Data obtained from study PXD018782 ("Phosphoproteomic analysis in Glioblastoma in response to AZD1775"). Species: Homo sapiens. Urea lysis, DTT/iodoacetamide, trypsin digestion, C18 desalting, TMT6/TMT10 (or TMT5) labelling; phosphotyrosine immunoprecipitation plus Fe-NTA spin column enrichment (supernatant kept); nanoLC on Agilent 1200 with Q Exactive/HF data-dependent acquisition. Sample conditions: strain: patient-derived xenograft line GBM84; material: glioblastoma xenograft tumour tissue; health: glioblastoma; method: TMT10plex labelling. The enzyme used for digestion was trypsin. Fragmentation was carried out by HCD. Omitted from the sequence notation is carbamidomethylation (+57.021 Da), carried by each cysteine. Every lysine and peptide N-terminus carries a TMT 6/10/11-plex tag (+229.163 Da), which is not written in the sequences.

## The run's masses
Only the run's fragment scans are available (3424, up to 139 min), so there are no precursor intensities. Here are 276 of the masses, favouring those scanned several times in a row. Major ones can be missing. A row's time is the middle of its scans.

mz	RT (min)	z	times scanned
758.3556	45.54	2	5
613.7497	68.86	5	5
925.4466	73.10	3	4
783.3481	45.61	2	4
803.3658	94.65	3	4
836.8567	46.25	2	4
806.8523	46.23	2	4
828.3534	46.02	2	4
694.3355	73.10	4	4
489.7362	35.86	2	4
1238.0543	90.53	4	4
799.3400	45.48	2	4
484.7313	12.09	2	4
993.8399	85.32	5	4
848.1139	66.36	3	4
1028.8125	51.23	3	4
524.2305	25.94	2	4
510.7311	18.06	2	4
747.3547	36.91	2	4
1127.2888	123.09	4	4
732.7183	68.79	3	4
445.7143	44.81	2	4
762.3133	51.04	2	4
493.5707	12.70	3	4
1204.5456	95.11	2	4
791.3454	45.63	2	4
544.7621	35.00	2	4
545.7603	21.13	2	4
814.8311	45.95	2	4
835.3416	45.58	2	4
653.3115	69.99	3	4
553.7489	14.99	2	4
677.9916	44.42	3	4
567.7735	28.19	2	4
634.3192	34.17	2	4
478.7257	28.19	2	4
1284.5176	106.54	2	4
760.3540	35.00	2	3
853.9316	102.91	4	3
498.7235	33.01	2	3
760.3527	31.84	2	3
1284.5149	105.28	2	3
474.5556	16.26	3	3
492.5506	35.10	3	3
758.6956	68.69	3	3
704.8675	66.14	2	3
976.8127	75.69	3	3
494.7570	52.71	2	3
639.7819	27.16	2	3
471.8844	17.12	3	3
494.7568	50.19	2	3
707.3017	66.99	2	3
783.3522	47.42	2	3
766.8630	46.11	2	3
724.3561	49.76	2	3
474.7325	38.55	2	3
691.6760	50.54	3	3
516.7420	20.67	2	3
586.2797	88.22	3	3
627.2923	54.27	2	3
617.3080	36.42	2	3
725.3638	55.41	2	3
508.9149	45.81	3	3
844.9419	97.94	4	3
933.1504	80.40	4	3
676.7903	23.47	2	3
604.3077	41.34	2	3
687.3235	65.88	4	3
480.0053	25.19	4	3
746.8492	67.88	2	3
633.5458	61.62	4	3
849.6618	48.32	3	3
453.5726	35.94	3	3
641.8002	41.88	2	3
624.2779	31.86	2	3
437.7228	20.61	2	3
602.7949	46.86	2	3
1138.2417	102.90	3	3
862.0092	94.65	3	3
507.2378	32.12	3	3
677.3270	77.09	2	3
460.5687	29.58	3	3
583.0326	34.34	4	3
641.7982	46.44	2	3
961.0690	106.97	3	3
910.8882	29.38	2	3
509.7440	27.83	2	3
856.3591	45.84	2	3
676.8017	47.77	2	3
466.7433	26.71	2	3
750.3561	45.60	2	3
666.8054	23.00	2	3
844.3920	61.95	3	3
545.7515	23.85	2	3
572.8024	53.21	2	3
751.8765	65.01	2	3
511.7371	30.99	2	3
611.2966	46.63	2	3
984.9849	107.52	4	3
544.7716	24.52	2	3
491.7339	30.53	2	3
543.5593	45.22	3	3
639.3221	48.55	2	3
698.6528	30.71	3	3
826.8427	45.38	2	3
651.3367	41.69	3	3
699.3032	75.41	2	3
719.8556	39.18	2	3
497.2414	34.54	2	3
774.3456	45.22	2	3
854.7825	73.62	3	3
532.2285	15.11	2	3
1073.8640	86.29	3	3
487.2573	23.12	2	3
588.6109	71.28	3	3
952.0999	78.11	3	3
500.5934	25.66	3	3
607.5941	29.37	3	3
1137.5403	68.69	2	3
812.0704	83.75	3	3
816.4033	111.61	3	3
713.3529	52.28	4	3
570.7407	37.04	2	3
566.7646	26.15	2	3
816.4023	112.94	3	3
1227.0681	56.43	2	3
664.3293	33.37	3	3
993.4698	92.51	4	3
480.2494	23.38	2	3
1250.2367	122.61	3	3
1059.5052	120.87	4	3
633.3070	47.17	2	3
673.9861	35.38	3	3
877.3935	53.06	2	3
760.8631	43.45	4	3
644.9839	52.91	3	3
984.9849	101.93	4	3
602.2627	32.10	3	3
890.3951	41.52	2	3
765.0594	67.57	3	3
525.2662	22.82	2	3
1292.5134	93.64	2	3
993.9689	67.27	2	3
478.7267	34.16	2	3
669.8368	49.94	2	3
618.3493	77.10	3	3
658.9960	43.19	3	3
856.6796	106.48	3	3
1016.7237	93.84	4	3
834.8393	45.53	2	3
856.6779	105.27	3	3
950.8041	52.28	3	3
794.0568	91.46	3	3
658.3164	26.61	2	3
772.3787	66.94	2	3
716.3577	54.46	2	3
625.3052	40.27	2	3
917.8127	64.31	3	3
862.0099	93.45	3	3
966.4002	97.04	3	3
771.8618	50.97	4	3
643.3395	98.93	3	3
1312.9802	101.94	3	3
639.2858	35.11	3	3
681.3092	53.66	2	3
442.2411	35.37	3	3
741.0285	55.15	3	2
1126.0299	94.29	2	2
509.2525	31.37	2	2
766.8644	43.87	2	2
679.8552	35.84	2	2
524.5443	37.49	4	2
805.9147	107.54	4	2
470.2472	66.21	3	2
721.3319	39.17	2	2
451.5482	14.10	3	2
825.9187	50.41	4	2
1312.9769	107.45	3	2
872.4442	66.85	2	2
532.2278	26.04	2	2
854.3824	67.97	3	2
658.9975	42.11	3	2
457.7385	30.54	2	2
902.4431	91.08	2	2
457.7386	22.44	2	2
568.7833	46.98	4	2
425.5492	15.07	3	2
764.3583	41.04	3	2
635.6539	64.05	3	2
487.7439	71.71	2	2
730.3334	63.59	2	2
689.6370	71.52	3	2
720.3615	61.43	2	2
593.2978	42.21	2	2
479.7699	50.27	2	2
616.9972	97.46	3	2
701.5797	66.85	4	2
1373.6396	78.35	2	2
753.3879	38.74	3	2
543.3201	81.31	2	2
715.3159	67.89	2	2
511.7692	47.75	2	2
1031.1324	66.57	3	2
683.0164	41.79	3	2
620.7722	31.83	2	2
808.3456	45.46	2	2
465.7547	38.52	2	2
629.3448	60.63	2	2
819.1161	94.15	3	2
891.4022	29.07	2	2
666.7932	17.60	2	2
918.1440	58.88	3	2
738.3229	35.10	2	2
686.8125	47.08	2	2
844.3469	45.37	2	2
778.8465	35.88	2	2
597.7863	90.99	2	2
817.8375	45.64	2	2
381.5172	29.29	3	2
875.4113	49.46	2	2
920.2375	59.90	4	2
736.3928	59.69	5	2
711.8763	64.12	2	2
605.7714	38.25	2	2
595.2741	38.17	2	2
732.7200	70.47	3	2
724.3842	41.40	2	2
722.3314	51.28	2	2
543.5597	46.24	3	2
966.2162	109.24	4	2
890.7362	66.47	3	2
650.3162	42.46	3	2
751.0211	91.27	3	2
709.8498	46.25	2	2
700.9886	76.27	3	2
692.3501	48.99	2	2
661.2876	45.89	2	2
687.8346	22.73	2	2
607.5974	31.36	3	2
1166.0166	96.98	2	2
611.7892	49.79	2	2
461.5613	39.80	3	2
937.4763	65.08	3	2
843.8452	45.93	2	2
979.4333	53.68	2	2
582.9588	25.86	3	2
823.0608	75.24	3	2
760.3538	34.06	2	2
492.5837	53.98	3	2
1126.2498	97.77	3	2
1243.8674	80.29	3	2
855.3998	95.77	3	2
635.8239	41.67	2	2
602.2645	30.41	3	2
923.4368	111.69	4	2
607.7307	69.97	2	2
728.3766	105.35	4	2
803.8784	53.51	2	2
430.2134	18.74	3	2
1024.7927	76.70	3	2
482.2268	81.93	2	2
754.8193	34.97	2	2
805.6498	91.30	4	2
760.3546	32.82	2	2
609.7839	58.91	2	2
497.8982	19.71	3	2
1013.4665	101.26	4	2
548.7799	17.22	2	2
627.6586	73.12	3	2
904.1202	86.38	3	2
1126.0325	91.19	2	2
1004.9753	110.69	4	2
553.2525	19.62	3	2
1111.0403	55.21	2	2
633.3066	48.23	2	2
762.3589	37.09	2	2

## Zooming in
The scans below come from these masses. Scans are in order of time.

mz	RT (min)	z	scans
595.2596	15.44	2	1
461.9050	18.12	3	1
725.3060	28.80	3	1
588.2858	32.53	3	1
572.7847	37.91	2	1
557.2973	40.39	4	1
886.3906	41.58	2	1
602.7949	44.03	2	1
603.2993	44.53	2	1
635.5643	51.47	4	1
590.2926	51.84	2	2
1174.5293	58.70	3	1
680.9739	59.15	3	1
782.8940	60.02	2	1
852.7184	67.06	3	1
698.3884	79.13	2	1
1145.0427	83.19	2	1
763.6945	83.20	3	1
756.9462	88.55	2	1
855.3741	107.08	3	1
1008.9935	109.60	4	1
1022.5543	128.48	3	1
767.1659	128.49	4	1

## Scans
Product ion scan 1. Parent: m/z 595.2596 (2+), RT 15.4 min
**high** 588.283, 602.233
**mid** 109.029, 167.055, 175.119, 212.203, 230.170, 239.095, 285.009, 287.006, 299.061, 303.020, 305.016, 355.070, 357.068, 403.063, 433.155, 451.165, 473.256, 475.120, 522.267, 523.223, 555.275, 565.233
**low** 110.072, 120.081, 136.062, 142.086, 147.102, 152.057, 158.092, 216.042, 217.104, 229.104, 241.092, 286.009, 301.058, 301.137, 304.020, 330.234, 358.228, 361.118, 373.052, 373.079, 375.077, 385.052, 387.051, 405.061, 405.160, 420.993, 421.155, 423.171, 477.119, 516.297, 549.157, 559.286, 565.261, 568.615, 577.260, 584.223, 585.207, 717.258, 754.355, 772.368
Peak identities: 602.233: y4; 588.283: b3; 175.119: y1; 473.256: b2; 230.170: cleaved tag; 216.042: Imm-Y(ph); 585.207: y4-NH3; 584.223: y4-H2O; 358.228: b1; 158.092: y1-NH3; 330.234: a1; 717.258: y5; 754.355: b5-H2O; 772.368: b5
Likeliest peptide: QDDPSY(+79.97)R (confident)

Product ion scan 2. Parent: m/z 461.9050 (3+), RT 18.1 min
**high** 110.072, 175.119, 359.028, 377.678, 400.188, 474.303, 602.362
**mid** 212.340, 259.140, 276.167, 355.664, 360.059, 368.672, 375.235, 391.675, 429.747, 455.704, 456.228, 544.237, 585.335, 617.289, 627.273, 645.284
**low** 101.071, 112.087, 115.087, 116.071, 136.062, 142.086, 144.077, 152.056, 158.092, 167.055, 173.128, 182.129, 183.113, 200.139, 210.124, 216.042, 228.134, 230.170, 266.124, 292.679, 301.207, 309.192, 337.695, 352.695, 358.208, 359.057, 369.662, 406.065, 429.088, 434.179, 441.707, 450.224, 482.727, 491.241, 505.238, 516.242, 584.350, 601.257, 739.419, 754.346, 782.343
Peak identities: 110.072: Imm-H; 474.303: y4; 602.362: y5; 175.119: y1; 455.704: b5^2+; 375.235: y3; 391.675: b4^2+; 645.284: b3; 544.237: b2; 456.228: prec-NH3^3+; 617.289: a3; 585.335: y5-NH3; 259.140: y2-NH3; 276.167: y2; 627.273: b3-H2O; 216.042: Imm-Y(ph); 301.207: b1; 782.343: b4; 230.170: cleaved tag; 112.087: Imm-R-NH3; 158.092: y1-NH3; 358.208: y3-NH3; 754.346: a4; 584.350: y5-H2O; 101.071: Imm-Q; 292.679: y5-H2O^2+; 228.134: internal QV; 739.419: y6; 200.139: internal QV-CO; 505.238: b6^2+; 516.242: a2; 266.124: internal HQ
Likeliest peptide: AY(+79.97)THQVVTR (confident)

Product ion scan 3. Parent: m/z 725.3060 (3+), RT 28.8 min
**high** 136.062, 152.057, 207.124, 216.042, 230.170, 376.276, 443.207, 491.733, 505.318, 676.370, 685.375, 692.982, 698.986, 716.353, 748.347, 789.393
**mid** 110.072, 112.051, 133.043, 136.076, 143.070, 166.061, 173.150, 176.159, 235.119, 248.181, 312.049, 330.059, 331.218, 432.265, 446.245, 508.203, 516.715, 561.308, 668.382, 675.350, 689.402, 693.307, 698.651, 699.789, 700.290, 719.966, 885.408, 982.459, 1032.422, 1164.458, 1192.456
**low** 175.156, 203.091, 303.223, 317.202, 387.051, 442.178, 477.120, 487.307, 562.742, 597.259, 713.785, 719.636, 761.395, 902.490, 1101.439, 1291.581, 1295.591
Peak identities: 230.170: cleaved tag; 491.733: y5^2+; 748.347: y3; 376.276: y1; 216.042: Imm-Y(ph); 789.393: b5; 505.318: y2; 443.207: y4^2+; 982.459: y5; 133.043: Imm-C(cam); 110.072: Imm-H; 561.308: b3; 885.408: y4; 675.350: b4; 1192.456: b7; 432.265: b2; 1032.422: b6; 331.218: b1; 719.966: prec-NH3^3+ 13C; 136.076: Imm-Y; 1164.458: a7; 713.785: b9^2+; 719.636: prec-NH3^3+; 761.395: a5; 487.307: y2-H2O; 562.742: y6-H2O^2+; 303.223: a1
Likeliest peptide: TTENNY(+79.97)CPHY(+79.97)EK (confident)

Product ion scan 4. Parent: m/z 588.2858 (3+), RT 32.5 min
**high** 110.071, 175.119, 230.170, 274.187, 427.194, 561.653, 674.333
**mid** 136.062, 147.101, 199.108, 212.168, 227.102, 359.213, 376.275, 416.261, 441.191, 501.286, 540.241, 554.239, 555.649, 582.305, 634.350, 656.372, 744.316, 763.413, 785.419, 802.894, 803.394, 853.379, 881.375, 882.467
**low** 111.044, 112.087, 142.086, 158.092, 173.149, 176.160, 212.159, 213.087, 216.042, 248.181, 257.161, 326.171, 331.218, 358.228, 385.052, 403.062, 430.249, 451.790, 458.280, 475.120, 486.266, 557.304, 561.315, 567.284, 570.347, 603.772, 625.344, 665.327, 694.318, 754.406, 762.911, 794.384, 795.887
Peak identities: 274.187: y2; 175.119: y1; 110.071: Imm-H; 230.170: cleaved tag; 744.316: b4; 501.286: b3; 554.239: b7^2+; 882.467: y8; 441.191: b5^2+; 656.372: y6; 881.375: b5; 359.213: b1; 853.379: a5; 785.419: y7; 557.304: y5; 216.042: Imm-Y(ph); 603.772: b8^2+; 158.092: y1-NH3; 326.171: internal PEV; 430.249: b2; 486.266: y4; 112.087: Imm-R-NH3; 331.218: a1; 257.161: y2-NH3
Likeliest peptide: EAAY(+79.97)HPEVAPDVR (confident)

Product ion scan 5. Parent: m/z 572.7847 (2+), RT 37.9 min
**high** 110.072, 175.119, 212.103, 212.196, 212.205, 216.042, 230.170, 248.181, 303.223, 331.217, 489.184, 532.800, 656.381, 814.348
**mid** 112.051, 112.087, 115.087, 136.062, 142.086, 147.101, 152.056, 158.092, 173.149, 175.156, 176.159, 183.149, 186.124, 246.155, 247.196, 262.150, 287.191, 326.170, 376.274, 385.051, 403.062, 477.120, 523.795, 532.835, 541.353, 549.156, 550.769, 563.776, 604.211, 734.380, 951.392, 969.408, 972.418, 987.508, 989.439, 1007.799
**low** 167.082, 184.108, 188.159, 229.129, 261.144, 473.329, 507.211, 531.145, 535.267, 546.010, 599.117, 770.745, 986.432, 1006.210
Peak identities: 230.170: cleaved tag; 175.119: y1; 814.348: y6; 656.381: b4; 331.217: b1; 489.184: y3; 216.042: Imm-Y(ph); 303.223: a1; 563.776: prec-H2O^2+; 523.795: prec-H3PO4^2+; 158.092: y1-NH3; 112.087: Imm-R-NH3; 541.353: b3; 604.211: y4; 246.155: y2; 326.170: internal PID; 229.129: y2-NH3
Likeliest peptide: TPIDY(+79.97)AR (probable)

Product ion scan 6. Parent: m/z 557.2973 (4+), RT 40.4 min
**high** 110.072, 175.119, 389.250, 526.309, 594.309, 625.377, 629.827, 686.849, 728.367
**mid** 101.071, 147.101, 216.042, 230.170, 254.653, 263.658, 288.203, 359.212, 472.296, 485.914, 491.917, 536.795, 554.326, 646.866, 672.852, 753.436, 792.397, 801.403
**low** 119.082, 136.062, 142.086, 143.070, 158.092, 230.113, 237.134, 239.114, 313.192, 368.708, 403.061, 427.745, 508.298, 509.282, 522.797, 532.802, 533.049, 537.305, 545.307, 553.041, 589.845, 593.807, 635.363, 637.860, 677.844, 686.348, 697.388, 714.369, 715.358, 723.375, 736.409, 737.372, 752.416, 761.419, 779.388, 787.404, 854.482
Peak identities: 594.309: b5^2+; 526.309: y4; 686.849: b7^2+; 625.377: y5; 629.827: b6^2+; 389.250: y3; 110.072: Imm-H; 728.367: b8-H2O^2+; 175.119: y1; 263.658: y4^2+; 230.170: cleaved tag; 536.795: b4^2+; 216.042: Imm-Y(ph); 472.296: b2; 254.653: y4-H2O^2+; 359.212: b1; 753.436: y6; 801.403: b9^2+; 101.071: Imm-Q; 792.397: b9-H2O^2+; 288.203: y2; 737.372: b8^2+; 553.041: prec-NH3^4+; 508.298: y4-H2O; 239.114: internal HT; 736.409: y6-NH3; 854.482: y7; 368.708: y6-NH3^2+; 532.802: prec-H3PO4^4+; 237.134: internal VH; 230.113: internal TQ; 677.844: b7-H2O^2+; 509.282: y4-NH3; 427.745: y7^2+; 533.049: prec-H3PO4^4+ 13C; 158.092: y1-NH3; 313.192: y5^2+
Likeliest peptide: EIY(+79.97)KDANTQVHTLR (confident)

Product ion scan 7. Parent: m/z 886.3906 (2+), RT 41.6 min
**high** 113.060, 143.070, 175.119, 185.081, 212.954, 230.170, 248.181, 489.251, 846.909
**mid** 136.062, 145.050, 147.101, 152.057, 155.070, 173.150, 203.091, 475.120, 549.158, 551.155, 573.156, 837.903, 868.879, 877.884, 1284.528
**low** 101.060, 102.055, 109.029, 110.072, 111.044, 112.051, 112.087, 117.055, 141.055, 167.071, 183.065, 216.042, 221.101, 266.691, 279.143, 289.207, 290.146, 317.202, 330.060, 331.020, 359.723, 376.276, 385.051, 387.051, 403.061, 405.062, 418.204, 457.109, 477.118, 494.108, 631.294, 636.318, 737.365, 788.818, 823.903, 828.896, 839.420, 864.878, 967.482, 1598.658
Peak identities: 175.119: y1; 489.251: b3; 230.170: cleaved tag; 877.884: prec-NH3^2+; 317.202: b1; 216.042: Imm-Y(ph); 737.365: b5; 636.318: b4; 290.146: y2; 112.087: Imm-R-NH3; 418.204: y3; 289.207: a1
Likeliest peptide: SGDFTTSSY(+79.97)VQDR (likely); else SGDFTT(+79.97)SSYVQDR (unlikely); else SGDFTTS(+79.97)SYVQDR (unlikely); else SGDFTTSS(+79.97)YVQDR (unlikely)
The fragments leave the site open.

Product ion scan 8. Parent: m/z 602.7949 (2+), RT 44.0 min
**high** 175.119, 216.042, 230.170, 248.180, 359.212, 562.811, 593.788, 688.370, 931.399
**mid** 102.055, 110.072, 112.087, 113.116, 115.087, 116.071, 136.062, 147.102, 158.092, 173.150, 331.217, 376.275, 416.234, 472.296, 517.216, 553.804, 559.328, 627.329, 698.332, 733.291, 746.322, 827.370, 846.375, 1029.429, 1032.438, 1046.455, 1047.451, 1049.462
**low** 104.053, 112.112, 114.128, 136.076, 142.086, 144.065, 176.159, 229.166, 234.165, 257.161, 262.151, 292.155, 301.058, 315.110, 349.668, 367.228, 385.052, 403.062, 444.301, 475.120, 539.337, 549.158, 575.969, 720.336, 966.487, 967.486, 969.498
Peak identities: 175.119: y1; 230.170: cleaved tag; 216.042: Imm-Y(ph); 688.370: b4; 931.399: b5; 359.212: b1; 593.788: prec-H2O^2+; 158.092: y1-NH3; 846.375: y6; 553.804: prec-H3PO4^2+; 472.296: b2; 112.087: Imm-R-NH3; 733.291: y5; 331.217: a1; 102.055: Imm-E; 517.216: y3; 559.328: b3; 444.301: a2; 257.161: y2-NH3; 136.076: Imm-Y
Likeliest peptide: ELSEY(+79.97)VR (confident)

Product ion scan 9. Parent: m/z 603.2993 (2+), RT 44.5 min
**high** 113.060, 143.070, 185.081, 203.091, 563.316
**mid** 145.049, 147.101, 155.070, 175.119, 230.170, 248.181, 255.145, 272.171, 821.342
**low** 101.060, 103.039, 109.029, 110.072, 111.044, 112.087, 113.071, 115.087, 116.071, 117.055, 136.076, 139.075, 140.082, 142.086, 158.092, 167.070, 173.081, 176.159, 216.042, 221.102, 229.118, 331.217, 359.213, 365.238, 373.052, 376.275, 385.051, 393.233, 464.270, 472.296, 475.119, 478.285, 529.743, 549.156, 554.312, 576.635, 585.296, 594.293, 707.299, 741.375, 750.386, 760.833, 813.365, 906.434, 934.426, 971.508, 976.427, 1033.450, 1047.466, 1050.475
Peak identities: 175.119: y1; 230.170: cleaved tag; 821.342: b4; 272.171: y2; 255.145: y2-NH3; 158.092: y1-NH3; 464.270: b2; 934.426: b5; 216.042: Imm-Y(ph); 906.434: a5; 393.233: b1; 112.087: Imm-R-NH3; 813.365: y6; 136.076: Imm-Y; 707.299: b3; 594.293: prec-H2O^2+; 365.238: a1; 554.312: prec-H3PO4^2+
Likeliest peptide: YAY(+79.97)NLPR (confident)

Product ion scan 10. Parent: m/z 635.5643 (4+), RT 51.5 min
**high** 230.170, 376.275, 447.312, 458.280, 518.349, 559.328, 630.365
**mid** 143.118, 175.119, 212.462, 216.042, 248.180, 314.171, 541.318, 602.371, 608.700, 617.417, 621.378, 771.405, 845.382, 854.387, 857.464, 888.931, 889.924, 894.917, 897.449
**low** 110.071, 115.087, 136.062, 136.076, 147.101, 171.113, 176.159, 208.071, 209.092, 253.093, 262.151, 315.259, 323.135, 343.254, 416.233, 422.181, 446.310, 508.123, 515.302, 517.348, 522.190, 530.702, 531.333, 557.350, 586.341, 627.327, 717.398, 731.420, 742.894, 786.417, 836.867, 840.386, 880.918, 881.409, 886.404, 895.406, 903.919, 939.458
Peak identities: 518.349: y3; 447.312: y2; 630.365: b4; 376.275: y1; 559.328: b3; 230.170: cleaved tag; 458.280: b2; 617.417: y4; 216.042: Imm-Y(ph); 143.118: internal VA-CO; 771.405: y12^2+; 541.318: b3-H2O; 621.378: y10^2+; 602.371: a4; 742.894: y11^2+; 343.254: b1; 557.350: y9^2+; 171.113: internal VA; 717.398: b5; 136.076: Imm-Y; 315.259: a1; 786.417: b6-H3PO4; 531.333: a3
Likeliest peptide: LDTASS(+79.97)NGY(+79.97)QRPGSVVAAK (probable)

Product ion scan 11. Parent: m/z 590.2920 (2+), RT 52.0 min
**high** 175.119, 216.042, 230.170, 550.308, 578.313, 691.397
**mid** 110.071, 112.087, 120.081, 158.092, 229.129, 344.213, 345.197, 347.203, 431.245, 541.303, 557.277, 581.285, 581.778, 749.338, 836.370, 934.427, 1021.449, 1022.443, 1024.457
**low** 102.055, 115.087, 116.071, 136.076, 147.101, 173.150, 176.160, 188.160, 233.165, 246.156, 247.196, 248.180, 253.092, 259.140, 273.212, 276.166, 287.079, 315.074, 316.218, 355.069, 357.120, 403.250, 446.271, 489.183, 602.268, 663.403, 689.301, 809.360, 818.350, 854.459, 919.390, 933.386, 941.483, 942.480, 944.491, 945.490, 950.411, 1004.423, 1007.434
Peak identities: 175.119: y1; 216.042: Imm-Y(ph); 691.397: b4; 230.170: cleaved tag; 578.313: b3; 581.285: prec-H2O^2+; 120.081: Imm-F; 158.092: y1-NH3; 836.370: y6; 344.213: b1; 934.427: b5; 581.778: prec-NH3^2+; 431.245: b2; 541.303: prec-H3PO4^2+; 229.129: y2-NH3; 749.338: y5; 112.087: Imm-R-NH3; 602.268: y4; 663.403: a4; 316.218: a1; 403.250: a2; 136.076: Imm-Y; 357.120: internal LY(+79.97); 246.156: y2; 489.183: y3; 287.079: internal Y(+79.97)A-CO; 315.074: internal Y(+79.97)A
Likeliest peptide: NSFLY(+79.97)AR (confident)

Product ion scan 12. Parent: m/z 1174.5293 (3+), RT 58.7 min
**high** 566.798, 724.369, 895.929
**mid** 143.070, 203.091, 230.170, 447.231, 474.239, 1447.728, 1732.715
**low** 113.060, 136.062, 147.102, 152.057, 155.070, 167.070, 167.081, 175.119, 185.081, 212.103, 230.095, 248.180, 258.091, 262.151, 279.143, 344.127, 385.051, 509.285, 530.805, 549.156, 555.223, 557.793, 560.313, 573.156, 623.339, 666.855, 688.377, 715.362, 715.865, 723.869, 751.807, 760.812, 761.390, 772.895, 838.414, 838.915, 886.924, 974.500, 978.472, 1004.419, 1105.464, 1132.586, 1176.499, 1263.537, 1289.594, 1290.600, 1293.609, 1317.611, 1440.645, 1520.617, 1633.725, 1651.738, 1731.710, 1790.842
Peak identities: 724.369: b9^2+; 566.798: b6^2+; 895.929: b12^2+; 474.239: b2; 230.170: cleaved tag; 1447.728: b9; 447.231: y4; 1732.715: y15 13C; 1520.617: y13; 175.119: y1; 715.865: b9-H2O^2+ 13C; 760.812: y13^2+; 715.362: b9-H2O^2+; 761.390: y7; 258.091: internal PC; 1132.586: b6; 1105.464: y9; 1263.537: y11; 666.855: b8^2+; 344.127: internal DPM; 1731.710: y15; 772.895: b10^2+; 886.924: b12-H2O^2+; 212.103: internal PN; 623.339: b7^2+; 838.915: b11^2+ 13C; 1176.499: y10; 509.285: b5^2+; 262.151: y2; 1790.842: b12; 230.095: internal PC-CO; 1004.419: y8; 751.807: y13-H2O^2+; 560.313: y5; 838.414: b11^2+; 555.223: internal PMDPN; 557.793: b6-H2O^2+
Likeliest peptide: EDGKEDISDPMDPNPCSATY(+79.97)SNLGQSR (confident)

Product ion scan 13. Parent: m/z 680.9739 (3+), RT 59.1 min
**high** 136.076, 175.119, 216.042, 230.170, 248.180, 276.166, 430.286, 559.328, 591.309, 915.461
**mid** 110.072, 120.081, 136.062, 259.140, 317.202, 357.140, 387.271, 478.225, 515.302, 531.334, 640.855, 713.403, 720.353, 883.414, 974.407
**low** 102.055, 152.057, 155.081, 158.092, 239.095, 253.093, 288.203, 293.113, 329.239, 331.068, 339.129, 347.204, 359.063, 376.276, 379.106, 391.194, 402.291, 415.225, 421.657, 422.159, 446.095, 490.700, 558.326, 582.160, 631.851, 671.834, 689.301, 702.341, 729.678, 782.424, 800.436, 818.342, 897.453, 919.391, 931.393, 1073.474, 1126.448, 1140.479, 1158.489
Peak identities: 559.328: b3; 276.166: y2; 216.042: Imm-Y(ph); 175.119: y1; 230.170: cleaved tag; 136.076: Imm-Y; 591.309: y5; 430.286: b2; 915.461: b7; 883.414: y7; 478.225: y4; 720.353: y6; 317.202: b1; 531.334: a3; 713.403: b5; 357.140: internal PGSD; 259.140: y2-NH3; 359.063: internal DY(+79.97); 158.092: y1-NH3; 402.291: a2; 293.113: internal YE; 1158.489: b8; 331.068: internal DY(+79.97)-CO; 102.055: Imm-E; 155.081: internal PG; 702.341: y6-H2O; 800.436: b6; 391.194: y3; 897.453: b7-H2O; 782.424: b6-H2O; 446.095: internal SDY(+79.97); 1140.479: b8-H2O; 1126.448: y8
Likeliest peptide: SIEPGSDY(+79.97)YELSDTR (confident)

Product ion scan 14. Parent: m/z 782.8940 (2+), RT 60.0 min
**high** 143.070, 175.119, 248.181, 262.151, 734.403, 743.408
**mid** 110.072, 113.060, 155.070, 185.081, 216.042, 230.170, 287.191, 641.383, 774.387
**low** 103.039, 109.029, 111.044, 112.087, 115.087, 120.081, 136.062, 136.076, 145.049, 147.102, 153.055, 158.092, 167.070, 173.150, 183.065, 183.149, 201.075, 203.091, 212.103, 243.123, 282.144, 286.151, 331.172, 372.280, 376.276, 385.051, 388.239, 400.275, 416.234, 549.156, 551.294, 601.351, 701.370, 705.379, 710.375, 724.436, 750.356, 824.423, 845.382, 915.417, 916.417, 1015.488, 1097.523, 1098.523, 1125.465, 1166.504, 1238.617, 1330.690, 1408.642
Peak identities: 175.119: y1; 230.170: cleaved tag; 287.191: b1; 216.042: Imm-Y(ph); 112.087: Imm-R-NH3; 136.076: Imm-Y; 400.275: b2; 120.081: Imm-F; 286.151: y2-NH3; 601.351: b4; 372.280: a2; 158.092: y1-NH3; 915.417: b6; 1097.523: b8-H2O; 551.294: y4
Likeliest peptide: GLSNY(+79.97)AVTFQR (confident)

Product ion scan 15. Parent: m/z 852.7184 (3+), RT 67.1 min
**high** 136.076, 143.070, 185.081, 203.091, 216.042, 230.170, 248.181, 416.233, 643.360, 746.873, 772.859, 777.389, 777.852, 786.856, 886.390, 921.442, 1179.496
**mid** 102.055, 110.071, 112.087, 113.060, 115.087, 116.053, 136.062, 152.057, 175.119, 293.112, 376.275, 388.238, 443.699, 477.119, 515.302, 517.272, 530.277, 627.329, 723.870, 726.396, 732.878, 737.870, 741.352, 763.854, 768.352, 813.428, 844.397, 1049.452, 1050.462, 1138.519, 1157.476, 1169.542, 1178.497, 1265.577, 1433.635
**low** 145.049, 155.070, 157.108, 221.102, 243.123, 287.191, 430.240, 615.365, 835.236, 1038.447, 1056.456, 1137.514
Peak identities: 416.233: b2; 136.076: Imm-Y; 216.042: Imm-Y(ph); 886.390: b5; 777.389: y7; 230.170: cleaved tag; 643.360: b4; 921.442: y9; 1179.496: b7 13C; 1178.497: b7; 175.119: y1; 112.087: Imm-R-NH3; 530.277: b3; 1265.577: y13; 102.055: Imm-E; 388.238: a2; 517.272: y5; 1050.462: b6 13C; 1049.452: b6; 615.365: a4; 157.108: y1-H2O; 1137.514: y11; 287.191: b1; 430.240: y4
Likeliest peptide: GENLY(+79.97)YEIGASEGSPYSGPTR (confident)

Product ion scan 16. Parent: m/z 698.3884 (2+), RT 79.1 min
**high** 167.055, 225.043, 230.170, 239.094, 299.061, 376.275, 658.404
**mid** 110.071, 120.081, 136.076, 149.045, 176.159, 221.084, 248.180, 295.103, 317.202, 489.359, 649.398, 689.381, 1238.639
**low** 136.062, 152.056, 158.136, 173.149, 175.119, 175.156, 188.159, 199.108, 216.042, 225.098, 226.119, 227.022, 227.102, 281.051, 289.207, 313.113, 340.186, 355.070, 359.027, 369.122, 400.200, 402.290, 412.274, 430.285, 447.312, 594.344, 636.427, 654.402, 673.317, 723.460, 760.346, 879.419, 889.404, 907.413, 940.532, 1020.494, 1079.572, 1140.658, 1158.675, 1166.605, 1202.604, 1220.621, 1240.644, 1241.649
Peak identities: 230.170: cleaved tag; 376.275: y1; 689.381: prec-H2O^2+; 649.398: prec-H3PO4^2+; 317.202: b1; 120.081: Imm-F; 489.359: y2; 136.076: Imm-Y; 907.413: b5; 1020.494: b6; 430.285: b2; 723.460: y4; 879.419: a5; 673.317: b3; 636.427: y3; 289.207: a1; 216.042: Imm-Y(ph); 760.346: b4; 889.404: b5-H2O; 1079.572: y6; 402.290: a2; 412.274: b2-H2O
Likeliest peptide: SLY(+79.97)SFIK (confident)

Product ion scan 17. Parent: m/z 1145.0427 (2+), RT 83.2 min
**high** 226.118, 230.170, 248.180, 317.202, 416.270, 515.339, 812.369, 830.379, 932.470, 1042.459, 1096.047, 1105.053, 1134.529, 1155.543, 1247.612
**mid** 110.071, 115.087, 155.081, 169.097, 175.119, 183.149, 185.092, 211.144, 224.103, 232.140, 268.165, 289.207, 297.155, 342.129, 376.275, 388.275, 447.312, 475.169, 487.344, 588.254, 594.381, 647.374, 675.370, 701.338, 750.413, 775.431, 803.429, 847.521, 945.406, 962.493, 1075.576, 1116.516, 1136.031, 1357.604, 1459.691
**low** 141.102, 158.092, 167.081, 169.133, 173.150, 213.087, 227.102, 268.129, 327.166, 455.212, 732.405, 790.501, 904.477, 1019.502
Peak identities: 1134.529: b8; 230.170: cleaved tag; 416.270: b2; 515.339: b3; 1042.459: y8; 317.202: b1; 812.369: y6-H2O; 1155.543: y9; 1096.047: prec-H3PO4^2+; 1247.612: b9; 932.470: b6; 830.379: y6; 388.275: a2; 675.370: b4; 175.119: y1; 183.149: internal LP-CO; 475.169: y3; 1136.031: prec-H2O^2+; 803.429: b5; 701.338: y5; 1459.691: b11; 342.129: internal PDE; 232.140: y2; 289.207: a1; 588.254: y4; 487.344: a3; 945.406: y7; 1357.604: y11; 185.092: internal PD-CO; 211.144: internal LP; 647.374: a4; 1116.516: b8-H2O; 775.431: a5; 213.087: internal PD; 158.092: y1-NH3; 904.477: a6; 1019.502: b7; 455.212: internal LPDE
Likeliest peptide: SVVCQESDLPDELLY(+79.97)GR (confident)

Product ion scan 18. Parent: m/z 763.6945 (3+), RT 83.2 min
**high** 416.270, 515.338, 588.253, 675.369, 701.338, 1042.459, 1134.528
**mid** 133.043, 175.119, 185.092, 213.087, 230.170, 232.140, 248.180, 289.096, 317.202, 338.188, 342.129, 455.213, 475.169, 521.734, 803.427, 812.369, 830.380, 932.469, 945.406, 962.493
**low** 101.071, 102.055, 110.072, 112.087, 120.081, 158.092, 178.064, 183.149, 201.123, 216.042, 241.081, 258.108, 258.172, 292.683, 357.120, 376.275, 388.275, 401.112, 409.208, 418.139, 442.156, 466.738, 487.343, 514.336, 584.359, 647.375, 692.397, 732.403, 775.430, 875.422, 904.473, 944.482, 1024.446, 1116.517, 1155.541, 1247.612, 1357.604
Same neutral mass as scan 17, in a different charge state and at about the same time. The peaks in common include that scan's y3, y4, y5, y6, y7, y8, y9 and y11.
Peak identities: 515.338: b3; 1042.459: y8; 1134.528: b8; 675.369: b4; 416.270: b2; 588.253: y4; 701.338: y5; 945.406: y7; 812.369: y6-H2O; 342.129: internal PDE; 213.087: internal PD; 803.427: b5; 475.169: y3; 830.380: y6; 133.043: Imm-C(cam); 230.170: cleaved tag; 175.119: y1; 521.734: y8^2+; 455.213: internal LPDE; 232.140: y2; 932.469: b6; 185.092: internal PD-CO; 289.096: internal CQ; 317.202: b1; 647.375: a4; 258.108: internal QE; 418.139: internal CQE; 1116.517: b8-H2O; 487.343: a3; 1247.612: b9; 102.055: Imm-E; 357.120: internal LY(+79.97); 101.071: Imm-Q; 775.430: a5; 1155.541: y9; 216.042: Imm-Y(ph); 388.275: a2; 158.092: y1-NH3; 1357.604: y11; 904.473: a6; 1024.446: y8-H2O; 112.087: Imm-R-NH3
Likeliest peptide: SVVCQESDLPDELLY(+79.97)GR (confident)

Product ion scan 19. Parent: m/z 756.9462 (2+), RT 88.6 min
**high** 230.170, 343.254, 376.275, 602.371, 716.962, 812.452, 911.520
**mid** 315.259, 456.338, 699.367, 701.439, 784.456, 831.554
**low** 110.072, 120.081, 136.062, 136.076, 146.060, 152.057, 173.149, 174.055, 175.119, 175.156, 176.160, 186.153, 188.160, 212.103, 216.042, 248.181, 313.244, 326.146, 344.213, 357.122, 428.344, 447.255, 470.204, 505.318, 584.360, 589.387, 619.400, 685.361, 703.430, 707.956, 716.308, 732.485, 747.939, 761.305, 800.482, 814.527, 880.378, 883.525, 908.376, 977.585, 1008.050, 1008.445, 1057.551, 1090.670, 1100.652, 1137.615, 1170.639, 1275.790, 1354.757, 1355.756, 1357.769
Peak identities: 602.371: y3; 230.170: cleaved tag; 343.254: b1; 376.275: y1; 911.520: b5; 812.452: b4; 456.338: b2; 699.367: b3; 315.259: a1; 701.439: y4; 784.456: a4; 883.525: a5; 1170.639: y7; 1057.551: y6; 707.956: prec-H3PO4^2+; 747.939: prec-H2O^2+; 814.527: y5; 470.204: internal IY(+79.97)L; 584.360: y3-H2O; 428.344: a2; 216.042: Imm-Y(ph); 505.318: y2; 136.076: Imm-Y; 357.122: internal IY(+79.97); 1137.615: b7
Likeliest peptide: LIY(+79.97)LVPEK (confident)

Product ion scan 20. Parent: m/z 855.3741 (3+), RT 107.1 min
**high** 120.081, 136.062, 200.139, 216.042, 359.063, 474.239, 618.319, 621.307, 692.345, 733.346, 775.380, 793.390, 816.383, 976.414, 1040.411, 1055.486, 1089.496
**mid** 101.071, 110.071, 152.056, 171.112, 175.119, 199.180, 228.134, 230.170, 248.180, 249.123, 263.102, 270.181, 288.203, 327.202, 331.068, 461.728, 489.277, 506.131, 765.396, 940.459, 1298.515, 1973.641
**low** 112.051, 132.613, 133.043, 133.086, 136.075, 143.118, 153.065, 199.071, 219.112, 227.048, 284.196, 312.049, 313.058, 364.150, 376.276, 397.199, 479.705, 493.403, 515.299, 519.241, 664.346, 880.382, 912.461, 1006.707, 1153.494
Peak identities: 216.042: Imm-Y(ph); 1055.486: b7; 692.345: b4; 120.081: Imm-F; 793.390: b5; 976.414: y8-CH4SO; 1089.496: y9-CH4SO; 200.139: internal NL-CO; 621.307: b3; 733.346: y6; 474.239: b2; 618.319: y5; 359.063: internal DY(+79.97); 1040.411: y8; 816.383: y7-CH4SO; 775.380: b5-H2O; 175.119: y1; 506.131: internal FDY(+79.97); 489.277: y4; 263.102: internal DF; 1298.515: b8; 230.170: cleaved tag; 940.459: b6; 228.134: internal NL; 288.203: y2; 331.068: internal DY(+79.97)-CO; 249.123: internal TF; 765.396: a5; 364.150: internal TFD; 880.382: y7; 219.112: internal FA; 912.461: a6; 1153.494: y9; 133.043: Imm-C(cam); 664.346: a4; 136.075: Imm-Y
Likeliest peptide: EDFATFDY(+79.97)ILCM(+15.99)DESNLR (confident)

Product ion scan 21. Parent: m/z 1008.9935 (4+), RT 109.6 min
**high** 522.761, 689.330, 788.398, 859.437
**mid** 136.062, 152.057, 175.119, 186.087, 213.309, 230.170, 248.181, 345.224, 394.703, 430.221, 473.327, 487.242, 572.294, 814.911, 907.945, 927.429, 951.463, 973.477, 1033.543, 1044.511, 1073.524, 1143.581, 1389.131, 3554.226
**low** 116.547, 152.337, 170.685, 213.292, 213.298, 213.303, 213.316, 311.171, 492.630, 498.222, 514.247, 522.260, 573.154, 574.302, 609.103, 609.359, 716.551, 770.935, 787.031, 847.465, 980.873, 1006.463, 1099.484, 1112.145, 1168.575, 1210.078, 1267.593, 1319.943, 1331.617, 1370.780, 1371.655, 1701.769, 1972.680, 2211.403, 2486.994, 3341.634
Peak identities: 689.330: b5; 788.398: b6; 859.437: b7; 1044.511: b9; 1143.581: b10; 951.463: y15^2+; 186.087: internal AN; 175.119: y1; 907.945: y14^2+; 230.170: cleaved tag; 973.477: b8; 1073.524: y17^2+; 927.429: y7; 1389.131: y23^2+; 345.224: y3; 814.911: y12^2+; 1210.078: y19^2+; 1267.593: y20^2+; 1331.617: y22^2+; 574.302: b4; 1099.484: y9
Likeliest peptide: AEGSDVANAVLDGADCIMLSGETAKGDY(+79.97)PLEAVR (confident)

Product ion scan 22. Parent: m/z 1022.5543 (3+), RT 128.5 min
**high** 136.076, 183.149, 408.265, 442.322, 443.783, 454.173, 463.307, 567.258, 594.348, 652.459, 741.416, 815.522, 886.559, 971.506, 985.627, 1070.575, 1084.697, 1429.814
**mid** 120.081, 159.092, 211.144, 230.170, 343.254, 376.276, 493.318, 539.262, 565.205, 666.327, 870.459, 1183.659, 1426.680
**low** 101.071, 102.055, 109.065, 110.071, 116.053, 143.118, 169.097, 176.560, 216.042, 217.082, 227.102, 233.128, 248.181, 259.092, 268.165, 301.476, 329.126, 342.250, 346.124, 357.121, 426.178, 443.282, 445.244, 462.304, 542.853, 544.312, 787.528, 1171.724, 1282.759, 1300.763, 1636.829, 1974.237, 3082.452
Peak identities: 454.173: internal PIY(+79.97); 886.559: b6; 741.416: y4; 442.322: b2; 971.506: y6; 985.627: b7; 463.307: y2; 652.459: b4; 567.258: internal PIY(+79.97)I; 136.076: Imm-Y; 1429.814: b11; 815.522: b5; 1084.697: b8; 1070.575: y7; 183.149: internal PL-CO; 594.348: y3; 343.254: b1; 870.459: y5; 376.276: y1; 230.170: cleaved tag; 211.144: internal PL; 1183.659: y8; 666.327: internal PIY(+79.97)IV; 1426.680: y9; 120.081: Imm-F; 1300.763: b10; 1171.724: b9; 357.121: internal IY(+79.97); 216.042: Imm-Y(ph); 1282.759: b10-H2O; 217.082: internal SE; 787.528: a5; 329.126: internal IY(+79.97)-CO; 346.124: internal SEE; 102.055: Imm-E; 1636.829: y11; 445.244: internal PLYA; 259.092: internal EE; 544.312: internal PLYAV; 227.102: internal EP
Likeliest peptide: LVPLYAVVSEEPIY(+79.97)IVTEFMSK (confident)

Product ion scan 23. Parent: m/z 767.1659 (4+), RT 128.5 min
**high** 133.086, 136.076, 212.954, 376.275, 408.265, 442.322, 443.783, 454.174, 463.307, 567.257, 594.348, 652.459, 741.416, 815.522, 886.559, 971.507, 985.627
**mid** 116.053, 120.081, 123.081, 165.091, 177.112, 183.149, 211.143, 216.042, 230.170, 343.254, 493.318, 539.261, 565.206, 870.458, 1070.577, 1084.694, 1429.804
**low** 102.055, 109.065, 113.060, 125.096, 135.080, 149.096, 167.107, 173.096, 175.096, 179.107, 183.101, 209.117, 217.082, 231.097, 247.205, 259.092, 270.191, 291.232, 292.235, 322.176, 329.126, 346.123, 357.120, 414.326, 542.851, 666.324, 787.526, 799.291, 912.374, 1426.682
The same neutral mass as scan 22, in a different charge state and at about the same time. The peaks in common include that scan's y1, y2, y3, y4, y5, y6, y7 and y9.
Peak identities: 463.307: y2; 652.459: b4; 886.559: b6; 454.174: internal PIY(+79.97); 136.076: Imm-Y; 594.348: y3; 442.322: b2; 741.416: y4; 815.522: b5; 376.275: y1; 567.257: internal PIY(+79.97)I; 971.507: y6; 985.627: b7; 120.081: Imm-F; 183.149: internal PL-CO; 870.458: y5; 230.170: cleaved tag; 211.143: internal PL; 1070.577: y7; 1084.694: b8; 343.254: b1; 216.042: Imm-Y(ph); 1429.804: b11; 357.120: internal IY(+79.97); 666.324: internal PIY(+79.97)IV; 231.097: internal TE; 329.126: internal IY(+79.97)-CO; 787.526: a5; 102.055: Imm-E; 217.082: internal SE; 1426.682: y9; 414.326: a2; 346.123: internal SEE; 259.092: internal EE
Likeliest peptide: LVPLYAVVSEEPIY(+79.97)IVTEFMSK (probable)

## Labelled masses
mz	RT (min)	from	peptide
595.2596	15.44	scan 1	QDDPSY(+79.97)R
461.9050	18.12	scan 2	AY(+79.97)THQVVTR
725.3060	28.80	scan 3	TTENNY(+79.97)CPHY(+79.97)EK
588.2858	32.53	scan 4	EAAY(+79.97)HPEVAPDVR
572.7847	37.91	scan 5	TPIDY(+79.97)AR
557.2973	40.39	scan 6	EIY(+79.97)KDANTQVHTLR
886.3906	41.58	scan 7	SGDFTTSSY(+79.97)VQDR (site uncertain)
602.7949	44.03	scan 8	ELSEY(+79.97)VR
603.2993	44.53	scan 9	YAY(+79.97)NLPR
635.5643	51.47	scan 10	LDTASS(+79.97)NGY(+79.97)QRPGSVVAAK
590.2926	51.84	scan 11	NSFLY(+79.97)AR
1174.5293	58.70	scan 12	EDGKEDISDPMDPNPCSATY(+79.97)SNLGQSR
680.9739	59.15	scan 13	SIEPGSDY(+79.97)YELSDTR
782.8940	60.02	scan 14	GLSNY(+79.97)AVTFQR
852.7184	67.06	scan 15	GENLY(+79.97)YEIGASEGSPYSGPTR
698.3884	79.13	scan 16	SLY(+79.97)SFIK
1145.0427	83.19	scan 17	SVVCQESDLPDELLY(+79.97)GR
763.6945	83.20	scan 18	SVVCQESDLPDELLY(+79.97)GR
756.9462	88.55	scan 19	LIY(+79.97)LVPEK
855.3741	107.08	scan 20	EDFATFDY(+79.97)ILCM(+15.99)DESNLR
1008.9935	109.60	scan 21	AEGSDVANAVLDGADCIMLSGETAKGDY(+79.97)PLEAVR
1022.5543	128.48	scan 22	LVPLYAVVSEEPIY(+79.97)IVTEFMSK
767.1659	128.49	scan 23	LVPLYAVVSEEPIY(+79.97)IVTEFMSK